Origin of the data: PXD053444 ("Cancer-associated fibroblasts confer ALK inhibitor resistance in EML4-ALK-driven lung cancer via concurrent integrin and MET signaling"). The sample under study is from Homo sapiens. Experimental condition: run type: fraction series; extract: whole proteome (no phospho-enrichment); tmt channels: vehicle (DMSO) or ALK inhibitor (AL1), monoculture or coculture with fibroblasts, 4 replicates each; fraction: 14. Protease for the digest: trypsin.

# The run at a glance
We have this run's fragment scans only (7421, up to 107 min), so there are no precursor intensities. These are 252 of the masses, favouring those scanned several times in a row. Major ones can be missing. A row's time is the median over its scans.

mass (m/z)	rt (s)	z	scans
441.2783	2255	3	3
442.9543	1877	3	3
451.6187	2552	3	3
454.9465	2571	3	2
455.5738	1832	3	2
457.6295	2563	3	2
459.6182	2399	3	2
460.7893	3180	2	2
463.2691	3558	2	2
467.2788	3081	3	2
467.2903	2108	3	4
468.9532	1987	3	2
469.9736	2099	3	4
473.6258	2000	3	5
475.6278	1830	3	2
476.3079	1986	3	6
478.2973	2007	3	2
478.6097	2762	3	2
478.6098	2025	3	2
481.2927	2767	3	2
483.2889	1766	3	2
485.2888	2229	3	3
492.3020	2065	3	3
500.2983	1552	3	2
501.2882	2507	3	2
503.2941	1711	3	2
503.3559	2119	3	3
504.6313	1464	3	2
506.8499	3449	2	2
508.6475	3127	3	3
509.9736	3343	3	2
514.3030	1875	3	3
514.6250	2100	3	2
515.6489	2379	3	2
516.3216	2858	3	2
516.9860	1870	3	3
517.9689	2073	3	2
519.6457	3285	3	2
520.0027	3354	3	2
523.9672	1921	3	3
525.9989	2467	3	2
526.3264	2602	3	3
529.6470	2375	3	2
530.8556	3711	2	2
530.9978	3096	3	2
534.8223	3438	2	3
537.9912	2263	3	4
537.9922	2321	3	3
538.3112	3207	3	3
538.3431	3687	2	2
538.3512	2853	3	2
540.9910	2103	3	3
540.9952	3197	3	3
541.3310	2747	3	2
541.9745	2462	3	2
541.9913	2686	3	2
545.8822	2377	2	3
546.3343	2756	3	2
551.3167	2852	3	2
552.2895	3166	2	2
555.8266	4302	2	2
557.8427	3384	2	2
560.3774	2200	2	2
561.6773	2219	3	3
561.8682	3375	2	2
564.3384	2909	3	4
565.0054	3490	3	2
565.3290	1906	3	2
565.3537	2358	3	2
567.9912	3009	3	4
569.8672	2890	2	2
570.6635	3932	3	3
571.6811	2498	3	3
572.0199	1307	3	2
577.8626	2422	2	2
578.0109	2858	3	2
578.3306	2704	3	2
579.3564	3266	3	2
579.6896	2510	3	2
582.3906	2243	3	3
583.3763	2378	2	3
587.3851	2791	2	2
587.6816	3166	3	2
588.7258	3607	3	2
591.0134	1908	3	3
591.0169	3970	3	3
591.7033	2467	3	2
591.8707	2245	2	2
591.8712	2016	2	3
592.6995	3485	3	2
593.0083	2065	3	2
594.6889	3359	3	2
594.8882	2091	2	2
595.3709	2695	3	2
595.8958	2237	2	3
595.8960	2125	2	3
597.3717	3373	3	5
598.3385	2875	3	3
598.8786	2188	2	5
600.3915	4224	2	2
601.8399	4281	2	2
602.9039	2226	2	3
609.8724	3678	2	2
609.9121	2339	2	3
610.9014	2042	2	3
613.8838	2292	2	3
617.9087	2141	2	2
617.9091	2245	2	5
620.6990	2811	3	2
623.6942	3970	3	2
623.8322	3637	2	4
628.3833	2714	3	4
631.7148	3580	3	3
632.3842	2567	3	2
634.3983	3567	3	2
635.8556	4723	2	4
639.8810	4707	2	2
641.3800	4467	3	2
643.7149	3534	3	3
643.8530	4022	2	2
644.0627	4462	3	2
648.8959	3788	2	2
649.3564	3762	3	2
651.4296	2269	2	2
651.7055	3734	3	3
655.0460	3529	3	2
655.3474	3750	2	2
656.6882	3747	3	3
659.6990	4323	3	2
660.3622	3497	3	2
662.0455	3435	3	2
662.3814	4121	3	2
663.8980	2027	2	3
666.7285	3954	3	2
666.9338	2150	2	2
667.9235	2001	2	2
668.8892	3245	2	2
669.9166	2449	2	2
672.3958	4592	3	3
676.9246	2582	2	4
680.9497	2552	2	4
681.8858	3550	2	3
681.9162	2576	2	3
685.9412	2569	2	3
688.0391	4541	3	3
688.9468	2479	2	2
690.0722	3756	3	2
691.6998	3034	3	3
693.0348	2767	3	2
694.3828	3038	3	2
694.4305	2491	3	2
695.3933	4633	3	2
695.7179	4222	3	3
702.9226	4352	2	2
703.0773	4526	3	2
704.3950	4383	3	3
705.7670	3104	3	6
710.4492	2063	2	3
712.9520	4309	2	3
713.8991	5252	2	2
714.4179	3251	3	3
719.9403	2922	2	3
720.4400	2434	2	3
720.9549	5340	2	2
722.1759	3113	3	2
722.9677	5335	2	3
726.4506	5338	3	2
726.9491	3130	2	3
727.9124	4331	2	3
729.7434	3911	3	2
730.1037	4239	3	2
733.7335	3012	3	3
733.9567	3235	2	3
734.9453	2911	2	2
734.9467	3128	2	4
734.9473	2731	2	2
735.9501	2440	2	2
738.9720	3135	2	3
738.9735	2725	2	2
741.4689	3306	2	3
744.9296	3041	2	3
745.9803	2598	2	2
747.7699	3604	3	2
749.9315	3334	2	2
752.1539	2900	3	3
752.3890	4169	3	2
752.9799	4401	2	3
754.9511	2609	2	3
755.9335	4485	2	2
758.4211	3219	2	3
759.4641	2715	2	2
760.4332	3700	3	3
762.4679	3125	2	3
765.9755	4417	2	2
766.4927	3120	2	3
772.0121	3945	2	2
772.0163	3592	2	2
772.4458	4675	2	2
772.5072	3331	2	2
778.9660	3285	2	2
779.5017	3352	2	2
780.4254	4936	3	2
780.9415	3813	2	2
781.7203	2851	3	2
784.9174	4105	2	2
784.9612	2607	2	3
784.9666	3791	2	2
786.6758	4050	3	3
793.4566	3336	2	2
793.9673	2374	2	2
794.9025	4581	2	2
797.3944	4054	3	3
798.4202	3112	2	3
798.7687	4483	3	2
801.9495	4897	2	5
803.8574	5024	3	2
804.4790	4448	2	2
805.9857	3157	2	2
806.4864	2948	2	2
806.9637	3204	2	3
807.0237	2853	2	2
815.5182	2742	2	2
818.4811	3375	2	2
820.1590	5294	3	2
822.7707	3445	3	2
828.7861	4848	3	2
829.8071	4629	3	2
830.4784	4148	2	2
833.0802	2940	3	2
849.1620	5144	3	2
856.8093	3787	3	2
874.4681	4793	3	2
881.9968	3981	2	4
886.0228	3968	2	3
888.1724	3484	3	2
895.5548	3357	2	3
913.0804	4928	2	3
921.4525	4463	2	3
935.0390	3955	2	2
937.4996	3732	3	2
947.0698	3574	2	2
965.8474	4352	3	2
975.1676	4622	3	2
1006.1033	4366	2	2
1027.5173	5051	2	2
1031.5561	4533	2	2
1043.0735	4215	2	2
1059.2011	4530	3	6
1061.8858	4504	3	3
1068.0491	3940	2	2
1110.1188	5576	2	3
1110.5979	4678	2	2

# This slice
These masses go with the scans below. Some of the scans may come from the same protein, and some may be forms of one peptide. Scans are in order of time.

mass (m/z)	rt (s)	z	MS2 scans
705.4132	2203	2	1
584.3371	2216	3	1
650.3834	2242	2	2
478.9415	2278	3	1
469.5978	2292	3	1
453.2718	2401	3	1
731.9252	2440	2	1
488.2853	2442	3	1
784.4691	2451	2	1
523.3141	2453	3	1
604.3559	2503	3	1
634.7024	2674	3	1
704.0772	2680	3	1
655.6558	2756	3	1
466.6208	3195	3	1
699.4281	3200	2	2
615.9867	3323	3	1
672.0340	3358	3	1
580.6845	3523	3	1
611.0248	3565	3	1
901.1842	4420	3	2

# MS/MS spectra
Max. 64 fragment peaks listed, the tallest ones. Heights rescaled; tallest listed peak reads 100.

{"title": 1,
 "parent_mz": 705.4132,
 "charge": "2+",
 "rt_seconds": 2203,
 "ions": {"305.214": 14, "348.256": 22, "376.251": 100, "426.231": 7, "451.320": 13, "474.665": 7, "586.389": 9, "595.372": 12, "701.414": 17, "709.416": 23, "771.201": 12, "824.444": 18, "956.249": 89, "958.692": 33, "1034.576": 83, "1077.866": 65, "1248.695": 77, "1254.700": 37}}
Peak identities: b_1 376.251; y_7 1034.576; y_4 709.416; a_1 348.256; y_5 824.444; b_4 701.414; whole tag 305.214; y_1 451.320; y_3 595.372; b_3 586.389
Top hit: [TMTpro]-APIDNGSK[TMTpro]
How sure: 99%
Lower-ranked matches: none close

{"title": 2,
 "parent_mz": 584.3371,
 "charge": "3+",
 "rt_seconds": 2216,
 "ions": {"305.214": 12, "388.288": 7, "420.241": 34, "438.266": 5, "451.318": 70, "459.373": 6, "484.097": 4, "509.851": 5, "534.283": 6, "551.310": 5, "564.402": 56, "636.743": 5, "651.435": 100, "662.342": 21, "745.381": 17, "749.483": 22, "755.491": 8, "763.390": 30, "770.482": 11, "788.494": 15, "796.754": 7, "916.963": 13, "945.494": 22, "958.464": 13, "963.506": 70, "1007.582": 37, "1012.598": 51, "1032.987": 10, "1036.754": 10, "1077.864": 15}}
Peak identities: y_3 651.435; b_6 963.506; y_1 451.318; y_2 564.402; b_1 420.241; b_4 763.390; b_6-H2O 945.494; b_3 662.342; b_4-H2O 745.381; y_4 788.494; whole tag 305.214; y_4-H2O 770.482; b_2 534.283; y_5++ 438.266
Top hit: [TMTpro]-DNQTLSHSLK[TMTpro]
How sure: 99%
Lower-ranked matches: none close

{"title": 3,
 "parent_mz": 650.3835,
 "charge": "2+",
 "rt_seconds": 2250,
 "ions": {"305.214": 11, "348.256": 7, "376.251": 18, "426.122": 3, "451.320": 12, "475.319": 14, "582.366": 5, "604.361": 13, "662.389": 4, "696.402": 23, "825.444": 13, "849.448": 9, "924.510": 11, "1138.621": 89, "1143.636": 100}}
Peak identities: y_4 696.402; b_1 376.251; b_2 475.319; y_5 825.444; b_3 604.361; y_1 451.320; whole tag 305.214; y_6 924.510; b_6 849.448; a_1 348.256; y_2 582.366
Top hit: [TMTpro]-AVEGGMK[TMTpro]
How sure: 99%
Lower-ranked matches: none close

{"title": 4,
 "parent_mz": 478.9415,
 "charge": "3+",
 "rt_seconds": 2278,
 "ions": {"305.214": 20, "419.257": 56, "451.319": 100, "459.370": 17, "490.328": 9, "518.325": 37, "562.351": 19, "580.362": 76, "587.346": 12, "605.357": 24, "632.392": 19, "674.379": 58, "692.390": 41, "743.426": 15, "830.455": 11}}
Peak identities: y_1 451.319; y_2 580.362; b_4-H2O 674.379; b_1 419.257; b_4 692.390; b_2 518.325; b_3 605.357; whole tag 305.214; y_2-H2O 562.351; y_3 743.426; b_3-H2O 587.346; y_4 830.455; a_2 490.328
Top hit: [TMTpro]-NVSSYEK[TMTpro]
How sure: 99%
Lower-ranked matches: none close

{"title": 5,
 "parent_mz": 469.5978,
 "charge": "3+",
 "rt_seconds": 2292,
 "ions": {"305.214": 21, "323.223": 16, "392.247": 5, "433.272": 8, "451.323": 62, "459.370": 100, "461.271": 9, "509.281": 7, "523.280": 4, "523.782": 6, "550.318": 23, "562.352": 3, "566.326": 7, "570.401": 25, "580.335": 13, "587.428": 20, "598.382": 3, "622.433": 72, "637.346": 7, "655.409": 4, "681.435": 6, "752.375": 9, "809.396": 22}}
Peak identities: y_1 451.323; b_5 809.396; whole tag 305.214; b_4 752.375; b_1 433.272; y_3 655.409; y_2 598.382
Top hit: [TMTpro]-QMMGGFK[TMTpro]
How sure: 95%
Lower-ranked matches: none close

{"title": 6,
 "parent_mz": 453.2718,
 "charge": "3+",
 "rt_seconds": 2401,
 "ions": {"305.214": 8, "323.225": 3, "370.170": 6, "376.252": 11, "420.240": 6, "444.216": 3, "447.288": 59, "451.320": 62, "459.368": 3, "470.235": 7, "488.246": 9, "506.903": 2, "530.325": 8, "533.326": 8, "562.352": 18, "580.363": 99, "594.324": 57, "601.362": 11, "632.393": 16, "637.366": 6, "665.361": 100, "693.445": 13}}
Peak identities: b_4 665.361; y_2 580.363; y_1 451.320; b_2 447.288; b_3 594.324; y_2-H2O 562.352; y_3 693.445; b_4-CH4SO 601.362; b_1 376.252; whole tag 305.214; b_3-CH4SO 530.325; a_4 637.366
Top hit: [TMTpro]-AAM[Oxidation]ALEK[TMTpro]
How sure: 99%
Lower-ranked matches: none close

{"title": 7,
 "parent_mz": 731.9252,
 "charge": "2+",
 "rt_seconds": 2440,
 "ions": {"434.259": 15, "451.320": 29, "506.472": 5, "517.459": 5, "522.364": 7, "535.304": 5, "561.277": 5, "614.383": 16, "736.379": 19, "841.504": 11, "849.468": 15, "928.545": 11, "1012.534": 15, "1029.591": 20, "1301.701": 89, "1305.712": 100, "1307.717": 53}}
Peak identities: y_1 451.320; y_6 1029.591; b_4 736.379; y_2 614.383; b_5 849.468; b_1 434.259; b_6 1012.534; y_5 928.545; y_4 841.504; b_2 535.304
Top hit: [TMTpro]-ETSNLYK[TMTpro]
How sure: 99%
Lower-ranked matches: none close

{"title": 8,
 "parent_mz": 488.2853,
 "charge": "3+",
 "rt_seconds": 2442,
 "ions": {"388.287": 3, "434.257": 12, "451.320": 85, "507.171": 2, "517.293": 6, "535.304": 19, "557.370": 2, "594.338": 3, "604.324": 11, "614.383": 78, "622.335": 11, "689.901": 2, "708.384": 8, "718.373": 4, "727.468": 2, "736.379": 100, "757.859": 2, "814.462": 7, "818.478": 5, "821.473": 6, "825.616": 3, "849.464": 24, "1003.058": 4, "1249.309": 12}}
The same neutral mass as scan 7, in a different charge state and at about the same time. Shared peaks include scan 7's b_1, b_2, b_4, b_5, y_1 and y_2.
Peak identities: b_4 736.379; y_1 451.320; y_2 614.383; b_5 849.464; b_2 535.304; b_1 434.257; b_3-H2O 604.324; b_3 622.335; a_4 708.384; b_2-H2O 517.293; a_5 821.473; b_4-H2O 718.373; a_3 594.338; y_3 727.468
Top hit: [TMTpro]-ETSNLYK[TMTpro]
How sure: 99%
Lower-ranked matches: none close

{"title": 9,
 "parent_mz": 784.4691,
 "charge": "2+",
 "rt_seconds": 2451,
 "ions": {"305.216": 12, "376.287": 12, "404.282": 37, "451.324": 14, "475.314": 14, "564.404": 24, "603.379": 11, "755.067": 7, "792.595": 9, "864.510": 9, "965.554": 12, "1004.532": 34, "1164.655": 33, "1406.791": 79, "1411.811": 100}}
Peak identities: b_1 404.282; b_7 1004.532; y_8 1164.655; y_2 564.404; y_1 451.324; whole tag 305.216; a_1 376.287; y_6 965.554; b_3 603.379; y_5 864.510
Top hit: [TMTpro]-VAQTGQDLK[TMTpro]
How sure: 99%
Lower-ranked matches: none close

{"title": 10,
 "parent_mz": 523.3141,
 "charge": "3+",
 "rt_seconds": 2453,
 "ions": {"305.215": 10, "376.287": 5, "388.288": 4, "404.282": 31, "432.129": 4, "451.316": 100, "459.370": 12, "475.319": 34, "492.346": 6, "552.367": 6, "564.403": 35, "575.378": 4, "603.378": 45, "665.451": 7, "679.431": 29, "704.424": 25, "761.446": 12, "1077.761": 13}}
Same neutral mass as scan 9, in a different charge state and at about the same time. Recurring here: that scan's b_1, b_3, y_1 and y_2.
Peak identities: y_1 451.316; b_3 603.378; y_2 564.403; b_2 475.319; b_1 404.282; y_3 679.431; b_4 704.424; b_5 761.446; whole tag 305.215; a_1 376.287; a_3 575.378
Top hit: [TMTpro]-VAQTGQDLK[TMTpro]
How sure: 99%
Lower-ranked matches: none close

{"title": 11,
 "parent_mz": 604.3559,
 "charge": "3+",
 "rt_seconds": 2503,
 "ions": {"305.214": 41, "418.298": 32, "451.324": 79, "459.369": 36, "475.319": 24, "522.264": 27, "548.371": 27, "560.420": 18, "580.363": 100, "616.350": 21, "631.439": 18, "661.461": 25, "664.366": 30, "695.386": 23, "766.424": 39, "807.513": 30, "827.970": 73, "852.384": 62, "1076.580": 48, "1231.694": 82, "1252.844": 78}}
Peak identities: y_2 580.363; b_9 1231.694; y_1 451.324; whole tag 305.214; y_4 766.424; b_1 418.298; b_2 475.319; y_3 695.386; b_9++ 616.350
Top hit: [TMTpro]-LGARITEADEK[TMTpro]
How sure: 99%
Lower-ranked matches: none close

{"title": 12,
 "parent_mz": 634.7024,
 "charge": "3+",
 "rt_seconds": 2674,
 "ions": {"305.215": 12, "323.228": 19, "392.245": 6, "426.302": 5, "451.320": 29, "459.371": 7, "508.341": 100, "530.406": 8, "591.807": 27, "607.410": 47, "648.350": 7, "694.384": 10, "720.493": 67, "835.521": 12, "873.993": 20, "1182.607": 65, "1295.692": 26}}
Peak identities: y_2 508.341; y_4 720.493; b_7 1182.607; y_3 607.410; y_1 451.320; b_7++ 591.807; b_8 1295.692; whole tag 305.215; y_5 835.521; b_3-NH3 694.384; b_8++ 648.350; b_1 392.245
Top hit: [TMTpro]-SRYEQVDLVGK[TMTpro]
How sure: 99%
Lower-ranked matches: none close

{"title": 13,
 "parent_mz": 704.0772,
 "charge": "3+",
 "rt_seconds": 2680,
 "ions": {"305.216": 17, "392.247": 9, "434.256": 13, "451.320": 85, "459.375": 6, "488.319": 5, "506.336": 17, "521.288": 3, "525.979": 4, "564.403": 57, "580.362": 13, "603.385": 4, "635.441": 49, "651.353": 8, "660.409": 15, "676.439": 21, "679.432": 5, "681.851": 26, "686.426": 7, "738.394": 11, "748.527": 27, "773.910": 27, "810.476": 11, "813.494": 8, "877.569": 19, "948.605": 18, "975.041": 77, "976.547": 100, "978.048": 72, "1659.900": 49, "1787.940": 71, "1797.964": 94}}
Peak identities: y_1 451.320; y_2 564.403; b_13 1659.900; y_3 635.441; b_12++ 773.910; y_4 748.527; b_10++ 681.851; y_5 877.569; y_6 948.605; whole tag 305.216; b_1 434.256; b_11++ 738.394; b_2 521.288
Top hit: [TMTpro]-ESQRSGNVAELALK[TMTpro]
How sure: 99%
Lower-ranked matches: none close

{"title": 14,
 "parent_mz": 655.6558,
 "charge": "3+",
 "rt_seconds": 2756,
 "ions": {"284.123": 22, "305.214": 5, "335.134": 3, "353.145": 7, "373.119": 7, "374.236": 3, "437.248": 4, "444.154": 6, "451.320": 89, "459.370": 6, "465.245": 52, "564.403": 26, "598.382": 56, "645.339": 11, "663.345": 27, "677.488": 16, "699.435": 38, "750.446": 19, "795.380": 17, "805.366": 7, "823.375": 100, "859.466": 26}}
Peak identities: b_4 823.375; y_1 451.320; y_2 598.382; b_1 465.245; y_3 699.435; b_3 663.345; y_4 859.466; PDA internal 284.123; a_4 795.380; b_3-H2O 645.339; b_4-H2O 805.366; C[Carbamidomethyl]PD internal 373.119; C[Carbamidomethyl]PDA internal 444.154; whole tag 305.214; a_1 437.248
Top hit: [TMTpro]-C[Carbamidomethyl]PTC[Carbamidomethyl]PDAC[Carbamidomethyl]TFK[TMTpro]
How sure: 99%
Lower-ranked matches: none close

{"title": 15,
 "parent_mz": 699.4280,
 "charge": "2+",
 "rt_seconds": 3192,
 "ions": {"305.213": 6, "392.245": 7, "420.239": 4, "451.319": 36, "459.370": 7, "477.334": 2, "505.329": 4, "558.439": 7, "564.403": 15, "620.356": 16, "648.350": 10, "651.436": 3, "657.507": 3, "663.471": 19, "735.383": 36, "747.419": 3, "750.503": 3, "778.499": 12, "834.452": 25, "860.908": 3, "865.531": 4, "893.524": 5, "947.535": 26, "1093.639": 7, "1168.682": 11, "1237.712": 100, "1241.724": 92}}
Peak identities: b_4 735.383; y_1 451.319; b_6 947.535; b_5 834.452; y_3 663.471; b_3 620.356; y_2 564.403; y_4 778.499; b_1 392.245; whole tag 305.213; y_5 893.524; b_2 505.329; a_2 477.334
Top hit: [TMTpro]-SLDDVIK[TMTpro]
How sure: 90%
Lower-ranked matches: [TMTpro]-TVDDVIK[TMTpro], probability 5%

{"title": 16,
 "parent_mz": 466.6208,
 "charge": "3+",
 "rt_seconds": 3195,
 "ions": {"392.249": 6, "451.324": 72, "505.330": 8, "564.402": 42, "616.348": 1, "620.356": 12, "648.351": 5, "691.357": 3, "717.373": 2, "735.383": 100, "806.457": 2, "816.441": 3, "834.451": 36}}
Same neutral mass as scan 15, in a different charge state and at about the same time. Shared peaks include that scan's b_1, b_2, b_3, b_4, b_5 and y_2.
Peak identities: b_4 735.383; y_2 564.402; b_5 834.451; b_3 620.356; b_2 505.330; b_1 392.249; b_5-H2O 816.441; a_5 806.457; b_4-H2O 717.373
Top hit: [TMTpro]-SLDDVIK[TMTpro]
How sure: 80%
Lower-ranked matches: [TMTpro]-TVDDVIK[TMTpro], probability 20%

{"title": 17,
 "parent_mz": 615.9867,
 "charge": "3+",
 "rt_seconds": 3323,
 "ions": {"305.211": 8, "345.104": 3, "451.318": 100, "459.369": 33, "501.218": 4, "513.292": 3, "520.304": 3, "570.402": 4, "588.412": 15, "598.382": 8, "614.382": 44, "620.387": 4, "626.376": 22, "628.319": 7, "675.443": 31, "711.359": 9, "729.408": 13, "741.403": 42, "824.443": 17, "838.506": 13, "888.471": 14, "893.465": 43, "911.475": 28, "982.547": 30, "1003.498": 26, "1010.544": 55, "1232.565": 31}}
Peak identities: y_1 451.318; y_2 614.382; b_6 741.403; b_10 1232.565; b_8 1003.498; b_5 626.376; b_7 888.471; y_3 729.408; a_5 598.382; whole tag 305.211; b_4 513.292; DND internal 345.104
Top hit: LGRWIDFDNDYK[TMTpro]
How sure: 99%
Lower-ranked matches: none close

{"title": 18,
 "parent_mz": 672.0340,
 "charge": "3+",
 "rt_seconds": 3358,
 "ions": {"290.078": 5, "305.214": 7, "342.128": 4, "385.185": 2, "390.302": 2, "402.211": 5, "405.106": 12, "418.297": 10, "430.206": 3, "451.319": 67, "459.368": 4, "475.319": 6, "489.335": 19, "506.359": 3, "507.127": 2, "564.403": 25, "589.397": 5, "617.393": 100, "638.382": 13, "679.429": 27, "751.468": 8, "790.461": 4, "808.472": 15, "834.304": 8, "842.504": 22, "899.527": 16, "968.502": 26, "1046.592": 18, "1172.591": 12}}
Peak identities: b_3 617.393; y_1 451.319; y_3 679.429; y_5 968.502; y_2 564.403; b_5 842.504; b_2 489.335; b_7 1046.592; b_6 899.527; y_4 808.472; C[Carbamidomethyl]ED internal 405.106; y_7 1172.591; b_1 418.297; whole tag 305.214; C[Carbamidomethyl]E internal 290.078; a_3 589.397; y_4-H2O 790.461; PQGF internal 430.206; a_1 390.302
Top hit: [TMTpro]-LAQPQGFC[Carbamidomethyl]EDIK[TMTpro]
How sure: 99%
Lower-ranked matches: none close

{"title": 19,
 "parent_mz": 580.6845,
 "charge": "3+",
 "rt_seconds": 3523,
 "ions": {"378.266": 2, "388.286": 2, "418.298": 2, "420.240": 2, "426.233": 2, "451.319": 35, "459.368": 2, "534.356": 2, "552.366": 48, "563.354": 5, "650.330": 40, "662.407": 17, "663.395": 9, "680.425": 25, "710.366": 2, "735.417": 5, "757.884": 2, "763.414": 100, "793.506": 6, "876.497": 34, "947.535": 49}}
Peak identities: b_4 763.414; b_6 947.535; y_2 552.366; b_3 650.330; y_1 451.319; b_5 876.497; y_3 680.425; y_3-H2O 662.407; y_3-NH3 663.395; y_4 793.506; a_4 735.417; b_1 420.240; y_2-H2O 534.356
Top hit: [TMTpro]-DTELLALQTK[TMTpro]
How sure: 95%
Lower-ranked matches: none close

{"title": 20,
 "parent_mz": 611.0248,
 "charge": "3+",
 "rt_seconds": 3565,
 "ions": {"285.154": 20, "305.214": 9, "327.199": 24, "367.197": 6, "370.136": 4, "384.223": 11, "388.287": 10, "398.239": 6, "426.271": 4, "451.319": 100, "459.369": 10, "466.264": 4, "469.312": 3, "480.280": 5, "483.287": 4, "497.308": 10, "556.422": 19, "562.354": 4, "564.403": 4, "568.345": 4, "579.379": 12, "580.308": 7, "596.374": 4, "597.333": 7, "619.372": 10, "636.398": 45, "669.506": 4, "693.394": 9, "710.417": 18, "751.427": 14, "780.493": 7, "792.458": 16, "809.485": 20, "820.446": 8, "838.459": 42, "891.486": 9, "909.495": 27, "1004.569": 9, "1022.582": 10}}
Peak identities: y_1 451.319; y_3 636.398; y_5 838.459; y_6 909.495; b_3 327.199; NGL internal 285.154; b_8 809.485; b_7 710.417; b_8-NH3 792.458; y_4 751.427; y_2 579.379; IVNG internal 384.223; y_3-NH3 619.372; y_7 1022.582; whole tag 305.214; y_6-H2O 891.486; b_7-NH3 693.394; y_7-H2O 1004.569; y_5-H2O 820.446; b_6 597.333; b_6-NH3 580.308; b_4 426.271; y_2-NH3 562.354
Top hit: NVIVNGLVLASDGQK[TMTpro]
How sure: 99%
Lower-ranked matches: none close

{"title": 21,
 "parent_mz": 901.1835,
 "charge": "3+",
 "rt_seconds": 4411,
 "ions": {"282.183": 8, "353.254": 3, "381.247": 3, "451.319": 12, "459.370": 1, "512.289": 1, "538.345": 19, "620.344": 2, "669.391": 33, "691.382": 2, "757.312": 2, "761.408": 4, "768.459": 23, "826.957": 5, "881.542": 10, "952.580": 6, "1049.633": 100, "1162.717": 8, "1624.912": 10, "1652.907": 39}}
Peak identities: y_7 1049.633; b_13 1652.907; y_3 669.391; y_4 768.459; y_2 538.345; y_1 451.319; a_13 1624.912; y_5 881.542; ALP internal 282.183; y_8 1162.717; y_6 952.580; b_13++ 826.957; b_12-H2O++ 761.408; PALV internal 381.247; b_10++ 691.382; b_8++ 620.344; PALVM internal 512.289
Top hit: [TMTpro]-RYAIC[Carbamidomethyl]SALAASALPALVMSK[TMTpro]
How sure: 99%
Lower-ranked matches: none close

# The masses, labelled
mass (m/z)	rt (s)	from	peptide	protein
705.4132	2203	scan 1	[TMTpro]-APIDNGSK[TMTpro]	FNDC3B
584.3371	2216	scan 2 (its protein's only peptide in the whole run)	[TMTpro]-DNQTLSHSLK[TMTpro]	USE1 (rests on one peptide)
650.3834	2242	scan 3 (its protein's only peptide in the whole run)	[TMTpro]-AVEGGMK[TMTpro]	CD63 (rests on one peptide)
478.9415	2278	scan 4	[TMTpro]-NVSSYEK[TMTpro]	PACSIN2
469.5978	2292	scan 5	[TMTpro]-QMMGGFK[TMTpro]	PACSIN2
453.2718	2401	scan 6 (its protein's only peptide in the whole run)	[TMTpro]-AAM[Oxidation]ALEK[TMTpro]	FTL (rests on one peptide)
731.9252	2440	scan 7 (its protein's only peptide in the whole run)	[TMTpro]-ETSNLYK[TMTpro]	NIPSNAP1 (or a close relative) (rests on one peptide)
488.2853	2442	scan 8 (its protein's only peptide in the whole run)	[TMTpro]-ETSNLYK[TMTpro]	NIPSNAP1 (or a close relative) (rests on one peptide)
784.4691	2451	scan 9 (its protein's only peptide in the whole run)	[TMTpro]-VAQTGQDLK[TMTpro]	EIF2B1 (rests on one peptide)
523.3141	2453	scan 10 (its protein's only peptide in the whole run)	[TMTpro]-VAQTGQDLK[TMTpro]	EIF2B1 (rests on one peptide)
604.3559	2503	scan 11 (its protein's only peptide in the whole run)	[TMTpro]-LGARITEADEK[TMTpro]	MRPL46 (rests on one peptide)
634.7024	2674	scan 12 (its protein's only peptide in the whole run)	[TMTpro]-SRYEQVDLVGK[TMTpro]	DDX50 (rests on one peptide)
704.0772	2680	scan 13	[TMTpro]-ESQRSGNVAELALK[TMTpro]	NASP
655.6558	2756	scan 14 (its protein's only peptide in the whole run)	[TMTpro]-C[Carbamidomethyl]PTC[Carbamidomethyl]PDAC[Carbamidomethyl]TFK[TMTpro]	ITGB3 (rests on one peptide)
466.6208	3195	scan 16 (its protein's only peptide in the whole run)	[TMTpro]-SLDDVIK[TMTpro] (uncertain)	ALDH1A1, if the peptide is right (rests on one peptide)
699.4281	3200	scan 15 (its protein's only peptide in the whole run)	[TMTpro]-SLDDVIK[TMTpro]	ALDH1A1 (rests on one peptide)
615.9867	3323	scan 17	LGRWIDFDNDYK[TMTpro]	IARS1
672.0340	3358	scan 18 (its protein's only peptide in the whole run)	[TMTpro]-LAQPQGFC[Carbamidomethyl]EDIK[TMTpro]	JCAD (rests on one peptide)
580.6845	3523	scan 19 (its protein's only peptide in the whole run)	[TMTpro]-DTELLALQTK[TMTpro]	ERC1 (rests on one peptide)
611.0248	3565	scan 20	NVIVNGLVLASDGQK[TMTpro]	IARS1
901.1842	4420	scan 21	[TMTpro]-RYAIC[Carbamidomethyl]SALAASALPALVMSK[TMTpro]	RPL4

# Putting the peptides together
- Scans 4 and 5: 2 peptides of Protein kinase C and casein kinase substrate in neurons protein 2 (PACSIN2, Q9UNF0). These scans cover residues 123-129 and 384-390 of its 486 residues.
- Scans 17 and 20: 2 peptides of Isoleucine--tRNA ligase, cytoplasmic (IARS1, P41252). These scans cover residues 138-149 and 586-600 of its 1262 residues.